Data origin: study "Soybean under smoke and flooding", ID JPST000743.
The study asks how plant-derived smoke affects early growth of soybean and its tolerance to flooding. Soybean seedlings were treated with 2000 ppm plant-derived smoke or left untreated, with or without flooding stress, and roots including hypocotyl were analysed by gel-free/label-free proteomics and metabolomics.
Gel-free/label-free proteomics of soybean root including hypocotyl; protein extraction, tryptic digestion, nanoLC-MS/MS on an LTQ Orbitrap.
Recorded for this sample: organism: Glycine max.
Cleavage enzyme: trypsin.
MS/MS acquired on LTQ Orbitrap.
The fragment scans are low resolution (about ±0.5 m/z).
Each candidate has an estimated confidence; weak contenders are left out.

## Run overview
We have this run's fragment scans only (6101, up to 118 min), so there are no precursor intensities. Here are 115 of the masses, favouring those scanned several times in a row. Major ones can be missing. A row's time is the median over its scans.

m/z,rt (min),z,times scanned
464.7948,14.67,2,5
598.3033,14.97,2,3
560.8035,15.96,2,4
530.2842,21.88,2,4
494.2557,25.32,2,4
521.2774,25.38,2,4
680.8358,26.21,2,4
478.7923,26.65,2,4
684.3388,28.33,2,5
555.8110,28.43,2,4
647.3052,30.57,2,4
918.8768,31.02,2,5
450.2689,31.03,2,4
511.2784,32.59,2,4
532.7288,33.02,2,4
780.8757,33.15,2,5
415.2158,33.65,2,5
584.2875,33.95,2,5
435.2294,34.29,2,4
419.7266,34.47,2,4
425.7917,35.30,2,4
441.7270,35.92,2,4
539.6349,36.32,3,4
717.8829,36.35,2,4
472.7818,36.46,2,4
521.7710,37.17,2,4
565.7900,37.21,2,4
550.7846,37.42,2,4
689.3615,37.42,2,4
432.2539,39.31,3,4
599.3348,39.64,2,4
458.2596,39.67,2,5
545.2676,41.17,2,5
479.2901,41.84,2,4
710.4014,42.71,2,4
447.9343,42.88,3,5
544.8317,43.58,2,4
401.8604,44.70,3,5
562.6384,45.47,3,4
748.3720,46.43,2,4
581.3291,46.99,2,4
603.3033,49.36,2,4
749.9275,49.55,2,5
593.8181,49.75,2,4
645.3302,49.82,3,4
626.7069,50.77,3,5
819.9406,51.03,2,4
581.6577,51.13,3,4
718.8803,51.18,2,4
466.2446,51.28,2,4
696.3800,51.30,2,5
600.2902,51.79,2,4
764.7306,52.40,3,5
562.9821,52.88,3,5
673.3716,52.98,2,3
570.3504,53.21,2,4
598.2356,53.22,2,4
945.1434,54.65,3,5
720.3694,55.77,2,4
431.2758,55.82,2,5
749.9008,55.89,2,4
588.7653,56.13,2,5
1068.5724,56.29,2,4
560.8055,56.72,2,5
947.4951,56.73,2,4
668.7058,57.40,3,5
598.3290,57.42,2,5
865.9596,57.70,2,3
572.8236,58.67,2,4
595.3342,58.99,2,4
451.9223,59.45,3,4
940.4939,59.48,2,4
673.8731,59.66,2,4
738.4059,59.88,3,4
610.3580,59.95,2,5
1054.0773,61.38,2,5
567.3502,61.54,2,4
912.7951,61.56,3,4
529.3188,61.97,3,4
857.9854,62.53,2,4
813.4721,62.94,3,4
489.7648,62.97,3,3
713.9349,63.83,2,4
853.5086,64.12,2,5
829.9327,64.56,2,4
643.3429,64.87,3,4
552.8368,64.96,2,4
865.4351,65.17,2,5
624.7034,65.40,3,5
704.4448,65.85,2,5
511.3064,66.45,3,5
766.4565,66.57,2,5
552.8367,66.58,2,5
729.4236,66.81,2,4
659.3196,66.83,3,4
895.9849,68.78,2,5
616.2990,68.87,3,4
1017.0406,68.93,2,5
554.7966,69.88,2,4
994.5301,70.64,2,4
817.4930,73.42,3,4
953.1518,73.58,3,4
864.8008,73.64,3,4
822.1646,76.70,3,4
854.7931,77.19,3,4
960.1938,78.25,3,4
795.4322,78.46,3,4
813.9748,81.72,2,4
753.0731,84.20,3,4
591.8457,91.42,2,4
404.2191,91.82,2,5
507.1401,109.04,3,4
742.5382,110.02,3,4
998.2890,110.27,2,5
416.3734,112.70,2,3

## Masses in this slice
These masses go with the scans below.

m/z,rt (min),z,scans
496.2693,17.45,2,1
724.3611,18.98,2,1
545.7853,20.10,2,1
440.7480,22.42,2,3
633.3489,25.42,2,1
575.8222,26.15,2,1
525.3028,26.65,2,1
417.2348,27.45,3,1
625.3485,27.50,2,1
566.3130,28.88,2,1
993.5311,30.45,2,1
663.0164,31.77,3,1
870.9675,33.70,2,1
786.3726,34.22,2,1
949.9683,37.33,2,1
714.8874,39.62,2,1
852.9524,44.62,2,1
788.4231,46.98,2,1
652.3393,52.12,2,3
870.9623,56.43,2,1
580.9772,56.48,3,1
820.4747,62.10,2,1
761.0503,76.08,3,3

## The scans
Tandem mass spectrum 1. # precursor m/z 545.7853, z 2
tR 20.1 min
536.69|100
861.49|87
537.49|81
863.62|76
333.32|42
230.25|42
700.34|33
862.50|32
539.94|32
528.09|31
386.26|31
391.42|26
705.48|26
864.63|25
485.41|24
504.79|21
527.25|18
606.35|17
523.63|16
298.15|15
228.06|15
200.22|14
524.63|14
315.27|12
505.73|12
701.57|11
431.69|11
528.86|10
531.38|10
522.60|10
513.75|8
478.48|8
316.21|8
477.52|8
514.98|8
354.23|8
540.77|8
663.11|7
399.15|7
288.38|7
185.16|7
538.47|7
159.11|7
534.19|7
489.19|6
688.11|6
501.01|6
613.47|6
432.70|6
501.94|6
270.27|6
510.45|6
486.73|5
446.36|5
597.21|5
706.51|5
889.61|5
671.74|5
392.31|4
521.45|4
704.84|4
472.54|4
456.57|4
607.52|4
Match: NLYSQVRPN (prob. 0.99)
Assignments: 200.22 = a2, 228.06 = b2, 230.25 = y2, 386.26 = y3, 391.42 = b3, 392.31 = b3 M+1, 478.48 = b4, 485.41 = y4, 536.69 = precursor-18^2+, 606.35 = b5, 607.52 = b5 M+1, 613.47 = y5, 700.34 = y6, 705.48 = b6, 706.51 = b6 M+1, 861.49 = b7, 862.50 = b7 M+1, 863.62 = y7, 864.63 = y7 M+1

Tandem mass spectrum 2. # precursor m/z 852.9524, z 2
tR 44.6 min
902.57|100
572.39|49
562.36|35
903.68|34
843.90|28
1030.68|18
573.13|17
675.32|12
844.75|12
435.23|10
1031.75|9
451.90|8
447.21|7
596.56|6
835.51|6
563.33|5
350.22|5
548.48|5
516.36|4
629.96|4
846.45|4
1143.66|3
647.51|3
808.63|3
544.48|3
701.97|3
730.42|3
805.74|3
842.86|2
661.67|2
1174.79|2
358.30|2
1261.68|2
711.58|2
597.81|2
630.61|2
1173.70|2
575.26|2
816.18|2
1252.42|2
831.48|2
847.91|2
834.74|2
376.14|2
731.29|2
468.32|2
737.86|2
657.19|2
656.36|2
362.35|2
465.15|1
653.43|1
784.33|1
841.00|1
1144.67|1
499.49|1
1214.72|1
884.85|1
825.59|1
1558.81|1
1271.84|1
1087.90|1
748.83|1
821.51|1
Match: [Gln->pyro-Glu]-QTYADIKPGSIIPYR (prob. 0.99)
Assignments: 358.30 = b3-18, 376.14 = b3, 435.23 = y3, 447.21 = b4, 451.90 = y8^2+, 548.48 = y4, 562.36 = b5, 563.33 = b5 M+1, 572.39 = y10^2+, 629.96 = y11^2+, 675.32 = b6, 730.42 = y6-18, 843.90 = precursor-18^2+, 902.57 = y8, 903.68 = y8 M+1, 1030.68 = y9, 1031.75 = y9 M+1, 1143.66 = y10, 1144.67 = y10 M+1

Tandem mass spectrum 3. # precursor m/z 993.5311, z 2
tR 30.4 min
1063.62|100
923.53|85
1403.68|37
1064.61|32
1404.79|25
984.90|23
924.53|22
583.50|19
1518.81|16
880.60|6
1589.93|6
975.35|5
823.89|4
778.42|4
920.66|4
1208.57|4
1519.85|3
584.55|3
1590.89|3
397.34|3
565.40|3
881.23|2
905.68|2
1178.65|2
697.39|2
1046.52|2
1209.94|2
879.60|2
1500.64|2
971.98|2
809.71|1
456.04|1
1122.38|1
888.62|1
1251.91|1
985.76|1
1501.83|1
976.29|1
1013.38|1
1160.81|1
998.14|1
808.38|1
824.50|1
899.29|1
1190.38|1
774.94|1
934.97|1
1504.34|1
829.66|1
Match: LILKDPQDPSTPNAVSYK (prob. 0.99)
Assignments: 397.34 = y3, 565.40 = b5-18, 583.50 = b5, 584.55 = b5 M+1, 778.42 = y7, 823.89 = y15^2+, 879.60 = y8, 880.60 = y16^2+, 905.68 = b8-18, 920.66 = b17^2+, 923.53 = b8, 924.53 = b8 M+1, 984.90 = precursor-18^2+, 1046.52 = y10-17, 1063.62 = y10, 1064.61 = y10 M+1, 1178.65 = y11, 1208.57 = b11, 1403.68 = y13, 1404.79 = y13 M+1, 1518.81 = y14, 1519.85 = y14 M+1, 1589.93 = b15, 1590.89 = b15 M+1

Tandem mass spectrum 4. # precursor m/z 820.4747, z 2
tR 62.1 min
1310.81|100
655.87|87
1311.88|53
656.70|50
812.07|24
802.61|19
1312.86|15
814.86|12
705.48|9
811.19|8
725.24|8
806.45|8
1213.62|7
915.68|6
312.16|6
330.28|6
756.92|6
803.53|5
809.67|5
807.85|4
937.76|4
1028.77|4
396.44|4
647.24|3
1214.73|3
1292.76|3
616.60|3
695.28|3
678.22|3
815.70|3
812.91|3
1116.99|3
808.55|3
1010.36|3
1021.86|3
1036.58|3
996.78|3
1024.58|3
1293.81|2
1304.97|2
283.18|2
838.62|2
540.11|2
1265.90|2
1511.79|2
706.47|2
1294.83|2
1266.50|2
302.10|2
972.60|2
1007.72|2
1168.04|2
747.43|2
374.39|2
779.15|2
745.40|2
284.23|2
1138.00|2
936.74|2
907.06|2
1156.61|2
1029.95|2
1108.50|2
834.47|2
Match: [Acetyl]-STVPGQLIWEIVKK (prob. 0.99)
Assignments: 312.16 = b3-18, 330.28 = b3, 374.39 = y3, 616.60 = y5, 655.87 = y11^2+, 705.48 = y12^2+, 802.61 = y6, 803.53 = y6 M+1, 811.19 = precursor-18^2+, 838.62 = b8, 915.68 = y7, 1024.58 = b9, 1028.77 = y8, 1029.95 = y8 M+1, 1310.81 = y11, 1311.88 = y11 M+1

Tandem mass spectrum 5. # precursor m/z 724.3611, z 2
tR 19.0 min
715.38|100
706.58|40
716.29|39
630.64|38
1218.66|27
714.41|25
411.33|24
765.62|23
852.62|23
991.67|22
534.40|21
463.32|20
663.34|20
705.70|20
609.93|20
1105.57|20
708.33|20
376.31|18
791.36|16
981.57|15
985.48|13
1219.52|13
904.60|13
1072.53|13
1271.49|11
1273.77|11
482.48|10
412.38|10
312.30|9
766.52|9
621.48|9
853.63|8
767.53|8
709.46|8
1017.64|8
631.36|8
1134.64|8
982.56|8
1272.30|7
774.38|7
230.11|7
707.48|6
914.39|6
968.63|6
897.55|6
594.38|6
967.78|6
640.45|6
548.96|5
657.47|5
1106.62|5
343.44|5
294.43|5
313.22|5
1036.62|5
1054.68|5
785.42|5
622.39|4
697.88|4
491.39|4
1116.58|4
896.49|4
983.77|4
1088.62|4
Match: TQLNSLQEASGGSR (prob. 0.99)
Assignments: 230.11 = b2, 343.44 = b3, 376.31 = y4, 463.32 = y5, 534.40 = y6, 609.93 = y12^2+, 640.45 = b6-17, 657.47 = b6, 663.34 = y7, 715.38 = precursor-18^2+, 774.38 = y8-17, 785.42 = b7, 791.36 = y8, 896.49 = b8-18, 897.55 = b8-17, 904.60 = y9, 914.39 = b8, 968.63 = b9-17, 985.48 = b9, 991.67 = y10, 1054.68 = b10-18, 1072.53 = b10, 1088.62 = y11-17, 1105.57 = y11, 1106.62 = y11 M+1, 1218.66 = y12, 1219.52 = y12 M+1, 1273.77 = b13

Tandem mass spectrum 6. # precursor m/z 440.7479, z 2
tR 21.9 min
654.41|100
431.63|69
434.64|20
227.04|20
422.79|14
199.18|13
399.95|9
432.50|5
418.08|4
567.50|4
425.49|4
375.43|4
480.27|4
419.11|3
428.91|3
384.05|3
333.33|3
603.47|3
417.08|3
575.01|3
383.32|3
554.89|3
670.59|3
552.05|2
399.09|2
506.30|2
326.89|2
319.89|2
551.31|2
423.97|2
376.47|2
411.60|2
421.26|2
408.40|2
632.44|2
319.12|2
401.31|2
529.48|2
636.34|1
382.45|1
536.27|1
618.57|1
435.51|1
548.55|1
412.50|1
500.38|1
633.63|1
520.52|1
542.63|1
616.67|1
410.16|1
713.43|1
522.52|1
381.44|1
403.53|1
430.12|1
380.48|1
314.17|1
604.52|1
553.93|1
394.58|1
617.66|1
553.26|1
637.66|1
Match: IISSFTGR (prob. 0.98)
Assignments: 199.18 = a2, 227.04 = b2, 333.33 = y3, 383.32 = b4-18, 431.63 = precursor-18^2+, 480.27 = y4, 567.50 = y5, 654.41 = y6

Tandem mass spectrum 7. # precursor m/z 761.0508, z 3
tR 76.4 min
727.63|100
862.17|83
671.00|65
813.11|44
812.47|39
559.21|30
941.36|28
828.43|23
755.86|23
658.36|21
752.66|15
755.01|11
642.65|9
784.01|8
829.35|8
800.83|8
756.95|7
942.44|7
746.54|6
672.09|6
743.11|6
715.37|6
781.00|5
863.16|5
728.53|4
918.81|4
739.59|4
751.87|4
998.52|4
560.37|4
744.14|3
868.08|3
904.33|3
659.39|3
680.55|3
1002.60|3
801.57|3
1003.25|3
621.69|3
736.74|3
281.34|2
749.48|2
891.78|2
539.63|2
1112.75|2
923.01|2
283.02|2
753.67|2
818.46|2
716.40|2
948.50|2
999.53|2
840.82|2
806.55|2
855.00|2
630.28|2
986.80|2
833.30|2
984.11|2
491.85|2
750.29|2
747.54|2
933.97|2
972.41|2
Match: [Gln->pyro-Glu]-QGYNIVGIIGDQWSDLLGGHR (prob. 0.90)
Assignments: 559.21 = b5, 560.37 = b5 M+1, 642.65 = y11^2+, 658.36 = b6, 659.39 = b6 M+1, 671.00 = y12^2+, 715.37 = b7, 716.40 = b7 M+1, 727.63 = y13^2+, 755.01 = precursor-18^3+, 784.01 = y14^2+, 812.47 = y15^2+, 828.43 = b8, 829.35 = b8 M+1, 862.17 = y16^2+, 941.36 = b9, 942.44 = b9 M+1, 998.52 = b10, 999.53 = b10 M+1

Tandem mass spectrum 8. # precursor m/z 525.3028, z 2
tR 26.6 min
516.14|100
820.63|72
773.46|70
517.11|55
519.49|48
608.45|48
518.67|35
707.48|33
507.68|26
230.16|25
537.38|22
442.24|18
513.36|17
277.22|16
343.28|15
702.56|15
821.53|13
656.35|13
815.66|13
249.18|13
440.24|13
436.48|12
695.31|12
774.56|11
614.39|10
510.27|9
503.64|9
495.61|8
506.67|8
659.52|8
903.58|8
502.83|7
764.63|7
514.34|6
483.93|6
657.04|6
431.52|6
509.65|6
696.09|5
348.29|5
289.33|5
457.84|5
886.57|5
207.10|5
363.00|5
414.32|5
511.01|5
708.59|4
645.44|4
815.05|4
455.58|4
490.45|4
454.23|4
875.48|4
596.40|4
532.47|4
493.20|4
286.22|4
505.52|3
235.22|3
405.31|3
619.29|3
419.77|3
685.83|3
Match: IYAGITNAVK (prob. 0.99)
Assignments: 249.18 = a2, 277.22 = b2, 348.29 = b3, 405.31 = b4, 414.32 = y4-17, 431.52 = y4, 516.14 = precursor-18^2+, 532.47 = y5, 619.29 = b6, 645.44 = y6, 702.56 = y7, 773.46 = y8, 774.56 = y8 M+1, 886.57 = b9-17, 903.58 = b9

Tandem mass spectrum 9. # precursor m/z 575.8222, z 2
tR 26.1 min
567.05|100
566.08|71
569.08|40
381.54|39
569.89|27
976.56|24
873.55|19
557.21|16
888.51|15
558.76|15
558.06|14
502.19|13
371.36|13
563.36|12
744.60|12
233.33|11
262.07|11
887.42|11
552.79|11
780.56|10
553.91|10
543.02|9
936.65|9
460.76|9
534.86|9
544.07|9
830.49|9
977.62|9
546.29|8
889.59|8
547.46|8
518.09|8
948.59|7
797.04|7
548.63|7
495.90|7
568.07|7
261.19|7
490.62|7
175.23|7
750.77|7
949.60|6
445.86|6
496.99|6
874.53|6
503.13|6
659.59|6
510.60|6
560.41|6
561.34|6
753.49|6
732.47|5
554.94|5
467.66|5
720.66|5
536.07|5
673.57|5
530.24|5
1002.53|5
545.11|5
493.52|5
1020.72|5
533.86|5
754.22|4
Match: FLEAYRPVR (prob. 0.99)
Assignments: 175.23 = y1, 233.33 = a2, 261.19 = b2, 371.36 = y3, 381.54 = y6^2+, 445.86 = y7^2+, 567.05 = precursor-18^2+, 673.57 = y5-17, 780.56 = b6, 873.55 = y7-17, 874.53 = y7-17 M+1, 948.59 = a8, 976.56 = b8, 977.62 = b8 M+1

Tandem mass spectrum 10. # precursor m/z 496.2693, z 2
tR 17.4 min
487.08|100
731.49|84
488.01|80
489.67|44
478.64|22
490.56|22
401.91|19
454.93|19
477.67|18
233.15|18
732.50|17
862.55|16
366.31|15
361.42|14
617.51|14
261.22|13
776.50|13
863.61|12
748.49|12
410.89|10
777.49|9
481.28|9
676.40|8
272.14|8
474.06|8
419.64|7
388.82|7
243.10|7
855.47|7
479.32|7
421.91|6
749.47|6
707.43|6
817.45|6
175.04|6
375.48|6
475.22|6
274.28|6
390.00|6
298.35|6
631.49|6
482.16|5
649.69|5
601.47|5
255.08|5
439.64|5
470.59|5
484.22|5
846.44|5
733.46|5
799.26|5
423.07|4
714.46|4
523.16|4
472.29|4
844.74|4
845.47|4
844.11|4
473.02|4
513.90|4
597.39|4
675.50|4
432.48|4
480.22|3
Match: FLNQQSVR (prob. 0.99)
Assignments: 233.15 = a2, 261.22 = b2, 274.28 = y2, 361.42 = y3, 366.31 = y6^2+, 375.48 = b3, 487.08 = precursor-18^2+, 489.67 = y4, 617.51 = y5, 631.49 = b5, 714.46 = y6-17, 731.49 = y6, 732.50 = y6 M+1, 817.45 = b7, 844.74 = y7

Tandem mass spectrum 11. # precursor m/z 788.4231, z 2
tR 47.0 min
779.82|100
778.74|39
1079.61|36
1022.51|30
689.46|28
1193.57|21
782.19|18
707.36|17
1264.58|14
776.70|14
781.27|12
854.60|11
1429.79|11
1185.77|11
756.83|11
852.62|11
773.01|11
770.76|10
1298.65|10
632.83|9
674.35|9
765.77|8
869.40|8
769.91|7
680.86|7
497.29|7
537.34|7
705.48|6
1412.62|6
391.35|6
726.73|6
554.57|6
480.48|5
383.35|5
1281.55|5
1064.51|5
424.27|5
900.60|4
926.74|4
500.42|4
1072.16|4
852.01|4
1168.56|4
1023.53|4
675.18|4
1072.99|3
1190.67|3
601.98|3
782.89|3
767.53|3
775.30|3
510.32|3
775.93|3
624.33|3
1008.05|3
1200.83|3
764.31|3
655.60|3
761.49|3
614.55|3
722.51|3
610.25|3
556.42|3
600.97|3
Match: VVIANGPAFGC[Carbamidomethyl]VLMK (prob. 0.99)
Assignments: 383.35 = b4, 391.35 = y3, 497.29 = b5, 537.34 = b6-17, 632.83 = y12^2+, 689.46 = y13^2+ or y6-18, 705.48 = b8-17, 707.36 = y6, 722.51 = b8, 779.82 = precursor-18^2+, 852.62 = b9-17, 854.60 = y7, 869.40 = b9, 1022.51 = y9, 1023.53 = y9 M+1, 1079.61 = y10, 1168.56 = b12-17, 1185.77 = b12, 1193.57 = y11, 1264.58 = y12, 1281.55 = b13-17, 1298.65 = b13, 1412.62 = b14-17, 1429.79 = b14

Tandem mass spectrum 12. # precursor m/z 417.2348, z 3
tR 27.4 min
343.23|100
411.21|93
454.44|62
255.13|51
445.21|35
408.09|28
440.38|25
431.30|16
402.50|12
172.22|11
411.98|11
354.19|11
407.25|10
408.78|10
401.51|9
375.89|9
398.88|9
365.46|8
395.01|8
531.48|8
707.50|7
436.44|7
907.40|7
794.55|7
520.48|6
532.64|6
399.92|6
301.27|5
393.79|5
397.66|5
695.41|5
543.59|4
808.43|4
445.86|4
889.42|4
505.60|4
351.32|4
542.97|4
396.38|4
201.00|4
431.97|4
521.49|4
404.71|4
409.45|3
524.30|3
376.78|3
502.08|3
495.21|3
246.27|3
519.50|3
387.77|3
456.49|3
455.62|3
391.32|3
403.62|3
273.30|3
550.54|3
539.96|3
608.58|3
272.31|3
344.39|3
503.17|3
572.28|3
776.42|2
Match: VLHELDSLPAR (prob. 0.95)
Assignments: 172.22 = y3^2+, 246.27 = y2, 272.31 = y5^2+, 343.23 = y3, 354.19 = b6^2+, 411.21 = precursor-18^3+, 445.21 = b8-18^2+, 454.44 = b8^2+, 456.49 = y4, 519.50 = y9^2+, 707.50 = b6, 794.55 = b7

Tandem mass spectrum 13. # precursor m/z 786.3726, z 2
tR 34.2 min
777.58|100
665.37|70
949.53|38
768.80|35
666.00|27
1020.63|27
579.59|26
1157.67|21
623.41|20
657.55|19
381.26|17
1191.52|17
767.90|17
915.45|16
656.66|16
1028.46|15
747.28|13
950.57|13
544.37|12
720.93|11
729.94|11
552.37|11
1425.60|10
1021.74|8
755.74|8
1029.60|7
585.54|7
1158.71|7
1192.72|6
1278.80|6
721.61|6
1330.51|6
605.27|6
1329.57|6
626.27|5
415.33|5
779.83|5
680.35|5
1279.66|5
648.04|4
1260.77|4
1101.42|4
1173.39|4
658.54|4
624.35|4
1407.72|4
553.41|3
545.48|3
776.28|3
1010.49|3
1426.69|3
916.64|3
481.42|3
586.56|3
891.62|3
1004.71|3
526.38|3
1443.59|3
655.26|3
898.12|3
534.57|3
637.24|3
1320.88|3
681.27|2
Match: LEGDHAYEIYSFK (prob. 0.99)
Assignments: 381.26 = y3, 415.33 = b4, 526.38 = y4-18, 544.37 = y4, 545.48 = y4 M+1, 552.37 = b5, 553.41 = b5 M+1, 579.59 = y9^2+, 605.27 = b6-18, 623.41 = b6, 624.35 = b6 M+1, 656.66 = y11-18^2+, 657.55 = y5, 658.54 = y5 M+1, 665.37 = y11^2+, 720.93 = y12-18^2+, 729.94 = y12^2+, 777.58 = precursor-18^2+, 915.45 = b8, 916.64 = b8 M+1, 949.53 = y7, 950.57 = y7 M+1, 1010.49 = b9-18, 1020.63 = y8, 1021.74 = y8 M+1, 1028.46 = b9, 1029.60 = b9 M+1, 1157.67 = y9, 1158.71 = y9 M+1, 1191.52 = b10, 1192.72 = b10 M+1, 1260.77 = b11-18, 1278.80 = b11, 1279.66 = b11 M+1, 1329.57 = y11, 1330.51 = y11 M+1, 1407.72 = b12-18, 1425.60 = b12, 1426.69 = b12 M+1

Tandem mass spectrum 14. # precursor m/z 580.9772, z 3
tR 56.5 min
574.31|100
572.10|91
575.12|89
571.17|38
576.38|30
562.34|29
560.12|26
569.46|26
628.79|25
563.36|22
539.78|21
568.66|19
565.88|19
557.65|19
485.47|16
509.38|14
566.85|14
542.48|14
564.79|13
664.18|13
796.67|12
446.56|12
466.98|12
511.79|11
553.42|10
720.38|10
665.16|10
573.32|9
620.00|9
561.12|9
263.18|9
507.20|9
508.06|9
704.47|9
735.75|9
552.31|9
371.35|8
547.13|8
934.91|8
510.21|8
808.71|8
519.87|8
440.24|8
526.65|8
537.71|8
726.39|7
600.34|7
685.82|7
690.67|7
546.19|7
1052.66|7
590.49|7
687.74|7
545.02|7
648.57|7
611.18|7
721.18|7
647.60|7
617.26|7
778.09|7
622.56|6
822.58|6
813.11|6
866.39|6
Match: YYTISDLLTVSNPVR (prob. 0.90)
Assignments: 371.35 = y3, 485.47 = y4, 557.65 = y10^2+, 572.10 = y5, 620.00 = b11-18^2+, 648.57 = y12-18^2+, 1052.66 = b9-18

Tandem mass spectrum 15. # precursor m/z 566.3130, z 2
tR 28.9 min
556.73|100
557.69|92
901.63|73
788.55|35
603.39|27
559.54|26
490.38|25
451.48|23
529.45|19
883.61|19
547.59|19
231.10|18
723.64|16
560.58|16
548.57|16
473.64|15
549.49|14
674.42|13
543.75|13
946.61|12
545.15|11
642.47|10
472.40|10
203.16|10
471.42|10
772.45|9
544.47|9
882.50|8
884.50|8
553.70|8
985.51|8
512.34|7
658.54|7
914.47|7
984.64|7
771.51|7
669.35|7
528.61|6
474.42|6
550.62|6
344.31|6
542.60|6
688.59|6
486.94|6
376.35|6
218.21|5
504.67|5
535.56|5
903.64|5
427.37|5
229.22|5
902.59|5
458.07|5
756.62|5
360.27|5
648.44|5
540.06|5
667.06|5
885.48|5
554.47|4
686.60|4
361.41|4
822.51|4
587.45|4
Match: MVINALNSAAK (prob. 0.99)
Assignments: 203.16 = a2, 218.21 = y2, 231.10 = b2, 344.31 = b3, 376.35 = y4, 451.48 = y9^2+, 472.40 = y5-18, 490.38 = y5, 512.34 = b5-17, 529.45 = b5, 603.39 = y6, 642.47 = b6, 674.42 = y7, 756.62 = b7, 771.51 = y8-17, 788.55 = y8, 883.61 = y9-18, 901.63 = y9, 902.59 = y9 M+1, 914.47 = b9, 985.51 = b10

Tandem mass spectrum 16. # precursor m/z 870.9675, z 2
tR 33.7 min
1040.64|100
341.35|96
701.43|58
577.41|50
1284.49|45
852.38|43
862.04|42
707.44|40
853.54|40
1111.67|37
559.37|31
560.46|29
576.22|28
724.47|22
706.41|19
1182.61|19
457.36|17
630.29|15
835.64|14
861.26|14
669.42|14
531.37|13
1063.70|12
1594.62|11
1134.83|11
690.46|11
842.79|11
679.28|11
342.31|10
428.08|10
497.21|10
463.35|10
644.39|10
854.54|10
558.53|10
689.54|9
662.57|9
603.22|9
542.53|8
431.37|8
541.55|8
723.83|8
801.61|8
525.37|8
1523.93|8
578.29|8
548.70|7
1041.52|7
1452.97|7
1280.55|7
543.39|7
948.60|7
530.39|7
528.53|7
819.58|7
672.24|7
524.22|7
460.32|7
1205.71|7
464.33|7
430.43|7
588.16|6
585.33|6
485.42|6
Match: FAVAAVAAPAAESGAPAAAK (prob. 0.99)
Assignments: 457.36 = y5, 460.32 = b5, 463.35 = y11-18^2+, 528.53 = y6, 531.37 = a6, 559.37 = b6, 585.33 = y7, 630.29 = b7, 672.24 = y8, 701.43 = b8, 801.61 = y9, 862.04 = precursor-18^2+, 1040.64 = y12, 1041.52 = y12 M+1, 1111.67 = y13, 1182.61 = y14, 1284.49 = b15, 1452.97 = b17, 1523.93 = b18, 1594.62 = b19

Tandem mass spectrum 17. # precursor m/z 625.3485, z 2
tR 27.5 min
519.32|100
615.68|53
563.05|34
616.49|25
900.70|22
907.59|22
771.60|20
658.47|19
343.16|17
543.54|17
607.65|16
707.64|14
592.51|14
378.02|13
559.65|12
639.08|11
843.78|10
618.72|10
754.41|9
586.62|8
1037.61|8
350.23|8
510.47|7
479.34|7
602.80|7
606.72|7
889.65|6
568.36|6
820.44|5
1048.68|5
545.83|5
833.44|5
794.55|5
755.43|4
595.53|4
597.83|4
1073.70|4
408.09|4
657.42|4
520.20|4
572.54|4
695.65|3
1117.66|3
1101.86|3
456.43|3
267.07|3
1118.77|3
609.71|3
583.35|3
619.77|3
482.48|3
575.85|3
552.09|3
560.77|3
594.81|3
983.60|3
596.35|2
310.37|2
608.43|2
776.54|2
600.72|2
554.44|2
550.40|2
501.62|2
Same neutral mass as scan 12, at another charge and at about the same time. The peaks in common include scan 12's b6, b7, y3, y4 and y9^2+.
Match: VLHELDSLPAR (prob. 0.99)
Assignments: 343.16 = y3, 350.23 = b3, 456.43 = y4, 479.34 = b4, 519.32 = y9^2+, 543.54 = y5, 592.51 = b5, 658.47 = y6, 707.64 = b6, 754.41 = y7-17, 755.43 = y7-17 M+1, 771.60 = y7, 776.54 = b7-18, 794.55 = b7, 889.65 = b8-18, 900.70 = y8, 907.59 = b8, 1037.61 = y9

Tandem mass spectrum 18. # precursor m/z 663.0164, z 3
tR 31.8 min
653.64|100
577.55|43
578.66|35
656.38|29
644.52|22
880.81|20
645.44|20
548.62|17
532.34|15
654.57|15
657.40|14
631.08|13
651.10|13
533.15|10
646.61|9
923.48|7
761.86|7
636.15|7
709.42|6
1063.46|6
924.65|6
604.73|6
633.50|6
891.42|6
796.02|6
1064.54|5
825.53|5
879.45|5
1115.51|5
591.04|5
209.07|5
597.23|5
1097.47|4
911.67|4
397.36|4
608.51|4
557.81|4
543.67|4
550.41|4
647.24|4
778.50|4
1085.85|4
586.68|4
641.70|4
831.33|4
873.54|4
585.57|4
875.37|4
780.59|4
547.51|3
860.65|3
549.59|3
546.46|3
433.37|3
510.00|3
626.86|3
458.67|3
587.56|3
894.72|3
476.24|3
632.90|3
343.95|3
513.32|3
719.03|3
Match: no confident match

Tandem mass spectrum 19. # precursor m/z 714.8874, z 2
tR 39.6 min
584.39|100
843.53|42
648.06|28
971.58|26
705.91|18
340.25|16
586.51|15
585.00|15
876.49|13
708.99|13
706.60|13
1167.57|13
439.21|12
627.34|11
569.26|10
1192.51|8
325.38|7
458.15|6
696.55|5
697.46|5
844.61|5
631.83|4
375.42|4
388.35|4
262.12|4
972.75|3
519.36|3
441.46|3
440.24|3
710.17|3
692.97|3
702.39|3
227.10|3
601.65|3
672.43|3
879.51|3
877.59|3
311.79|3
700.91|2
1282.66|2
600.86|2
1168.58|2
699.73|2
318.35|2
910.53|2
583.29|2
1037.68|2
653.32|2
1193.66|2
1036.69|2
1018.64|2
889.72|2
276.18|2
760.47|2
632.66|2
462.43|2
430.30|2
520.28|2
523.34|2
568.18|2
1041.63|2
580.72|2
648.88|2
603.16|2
Match: FNPVQPNIMLQK (prob. 0.99)
Assignments: 262.12 = b2, 388.35 = y3, 458.15 = b4, 519.36 = y4, 569.26 = b5-17, 584.39 = y10^2+, 586.51 = b5, 705.91 = precursor-18^2+, 843.53 = y7, 844.61 = y7 M+1, 910.53 = b8, 971.58 = y8, 972.75 = y8 M+1, 1041.63 = b9, 1167.57 = y10, 1168.58 = y10 M+1, 1282.66 = b11

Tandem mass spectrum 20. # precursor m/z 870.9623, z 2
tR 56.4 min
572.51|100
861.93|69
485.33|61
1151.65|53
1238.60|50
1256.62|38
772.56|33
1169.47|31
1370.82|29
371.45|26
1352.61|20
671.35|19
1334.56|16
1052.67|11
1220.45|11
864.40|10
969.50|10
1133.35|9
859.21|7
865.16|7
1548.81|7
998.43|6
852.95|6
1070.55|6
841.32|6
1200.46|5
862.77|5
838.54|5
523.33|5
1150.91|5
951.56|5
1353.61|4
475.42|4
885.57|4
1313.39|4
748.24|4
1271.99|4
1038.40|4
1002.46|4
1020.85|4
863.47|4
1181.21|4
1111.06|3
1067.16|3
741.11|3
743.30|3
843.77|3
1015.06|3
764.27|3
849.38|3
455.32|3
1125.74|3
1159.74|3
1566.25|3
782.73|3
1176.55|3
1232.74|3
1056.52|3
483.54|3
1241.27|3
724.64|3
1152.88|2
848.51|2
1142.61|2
Same neutral mass as scan 14, at another charge and at about the same time. Shared peaks include that scan's y3, y4 and y5.
Match: YYTISDLLTVSNPVR (prob. 0.99)
Assignments: 371.45 = y3, 485.33 = y4, 523.33 = b4-18, 572.51 = y5, 671.35 = y6, 743.30 = b6, 772.56 = y7, 838.54 = b7-18, 861.93 = precursor-18^2+, 885.57 = y8, 951.56 = b8-18, 969.50 = b8, 1052.67 = b9-18, 1070.55 = b9, 1151.65 = b10-18, 1169.47 = b10, 1238.60 = b11-18, 1256.62 = b11, 1352.61 = b12-18, 1370.82 = b12, 1548.81 = b14-18

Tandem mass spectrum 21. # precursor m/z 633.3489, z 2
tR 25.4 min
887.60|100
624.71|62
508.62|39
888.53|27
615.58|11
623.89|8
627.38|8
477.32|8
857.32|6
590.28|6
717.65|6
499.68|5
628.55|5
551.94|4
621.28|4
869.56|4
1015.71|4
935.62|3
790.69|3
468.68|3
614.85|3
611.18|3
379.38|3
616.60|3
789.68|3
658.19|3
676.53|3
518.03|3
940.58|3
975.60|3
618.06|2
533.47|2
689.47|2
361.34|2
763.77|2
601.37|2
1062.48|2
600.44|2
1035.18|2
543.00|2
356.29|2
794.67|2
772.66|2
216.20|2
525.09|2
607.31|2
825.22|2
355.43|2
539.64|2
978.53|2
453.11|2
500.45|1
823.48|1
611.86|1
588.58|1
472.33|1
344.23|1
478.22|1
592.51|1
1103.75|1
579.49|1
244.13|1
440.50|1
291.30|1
Match: YSKPTVIWSGK (prob. 0.99)
Assignments: 361.34 = b3-18, 379.38 = b3, 477.32 = y4, 478.22 = y4 M+1, 508.62 = y9^2+, 590.28 = y5, 624.71 = precursor-18^2+, 676.53 = b6, 689.47 = y6, 789.68 = b7, 790.69 = y7, 869.56 = y8-18, 887.60 = y8, 888.53 = y8 M+1, 975.60 = b8, 1015.71 = y9

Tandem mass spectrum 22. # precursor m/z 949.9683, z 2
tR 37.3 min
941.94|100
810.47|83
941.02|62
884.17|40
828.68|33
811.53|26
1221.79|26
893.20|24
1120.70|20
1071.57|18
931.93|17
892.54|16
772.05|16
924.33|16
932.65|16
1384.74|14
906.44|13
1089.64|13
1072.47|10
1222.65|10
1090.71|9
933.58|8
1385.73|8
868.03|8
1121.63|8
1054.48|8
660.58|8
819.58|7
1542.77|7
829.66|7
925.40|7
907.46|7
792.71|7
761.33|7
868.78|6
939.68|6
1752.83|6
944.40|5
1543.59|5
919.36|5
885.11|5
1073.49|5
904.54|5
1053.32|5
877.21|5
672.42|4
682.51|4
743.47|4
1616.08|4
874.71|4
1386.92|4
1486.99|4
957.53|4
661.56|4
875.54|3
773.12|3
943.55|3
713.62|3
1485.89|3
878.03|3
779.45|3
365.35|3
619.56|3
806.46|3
Match: DQIGTYTYFPSTQLHK (prob. 0.99)
Assignments: 713.62 = y6, 743.47 = y12^2+, 761.33 = b7-18, 772.05 = y13^2+, 779.45 = b7, 810.47 = y7, 811.53 = y7 M+1, 828.68 = y14^2+, 868.03 = b15-18^2+, 892.54 = y15^2+, 924.33 = b8-18, 939.68 = y8-18, 941.02 = precursor-18^2+, 941.94 = precursor-17^2+, 957.53 = y8, 1071.57 = b9-18, 1072.47 = b9-18 M+1, 1089.64 = b9, 1090.71 = b9 M+1, 1120.70 = y9, 1121.63 = y9 M+1, 1221.79 = y10, 1222.65 = y10 M+1, 1384.74 = y11, 1385.73 = y11 M+1, 1542.77 = y13, 1543.59 = y13 M+1, 1616.08 = b14, 1752.83 = b15

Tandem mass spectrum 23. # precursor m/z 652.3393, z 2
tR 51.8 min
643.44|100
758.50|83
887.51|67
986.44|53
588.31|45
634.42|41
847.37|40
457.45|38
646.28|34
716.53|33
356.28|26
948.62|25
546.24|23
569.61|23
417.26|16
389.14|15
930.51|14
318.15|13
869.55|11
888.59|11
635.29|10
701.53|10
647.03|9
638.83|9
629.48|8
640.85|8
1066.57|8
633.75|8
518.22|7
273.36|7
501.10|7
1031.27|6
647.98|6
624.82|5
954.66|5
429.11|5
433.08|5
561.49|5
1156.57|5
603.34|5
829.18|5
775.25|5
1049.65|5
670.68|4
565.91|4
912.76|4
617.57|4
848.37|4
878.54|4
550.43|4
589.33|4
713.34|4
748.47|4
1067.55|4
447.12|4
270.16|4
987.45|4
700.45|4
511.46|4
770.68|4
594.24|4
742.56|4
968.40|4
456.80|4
Match: no peptide assigned

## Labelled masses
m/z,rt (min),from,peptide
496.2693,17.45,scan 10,FLNQQSVR
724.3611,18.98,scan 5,TQLNSLQEASGGSR
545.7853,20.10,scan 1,NLYSQVRPN
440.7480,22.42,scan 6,IISSFTGR
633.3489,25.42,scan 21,YSKPTVIWSGK
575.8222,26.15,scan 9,FLEAYRPVR
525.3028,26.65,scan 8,IYAGITNAVK
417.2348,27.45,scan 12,VLHELDSLPAR
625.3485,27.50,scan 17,VLHELDSLPAR
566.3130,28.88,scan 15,MVINALNSAAK
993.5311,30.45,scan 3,LILKDPQDPSTPNAVSYK
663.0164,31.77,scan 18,unknown
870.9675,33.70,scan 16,FAVAAVAAPAAESGAPAAAK
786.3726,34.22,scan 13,LEGDHAYEIYSFK
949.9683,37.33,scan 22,DQIGTYTYFPSTQLHK
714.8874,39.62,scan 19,FNPVQPNIMLQK
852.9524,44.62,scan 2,[Gln->pyro-Glu]-QTYADIKPGSIIPYR
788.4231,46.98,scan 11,VVIANGPAFGC[Carbamidomethyl]VLMK
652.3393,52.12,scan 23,unknown
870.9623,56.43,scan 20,YYTISDLLTVSNPVR
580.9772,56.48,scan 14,YYTISDLLTVSNPVR
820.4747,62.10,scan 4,[Acetyl]-STVPGQLIWEIVKK
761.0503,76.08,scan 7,[Gln->pyro-Glu]-QGYNIVGIIGDQWSDLLGGHR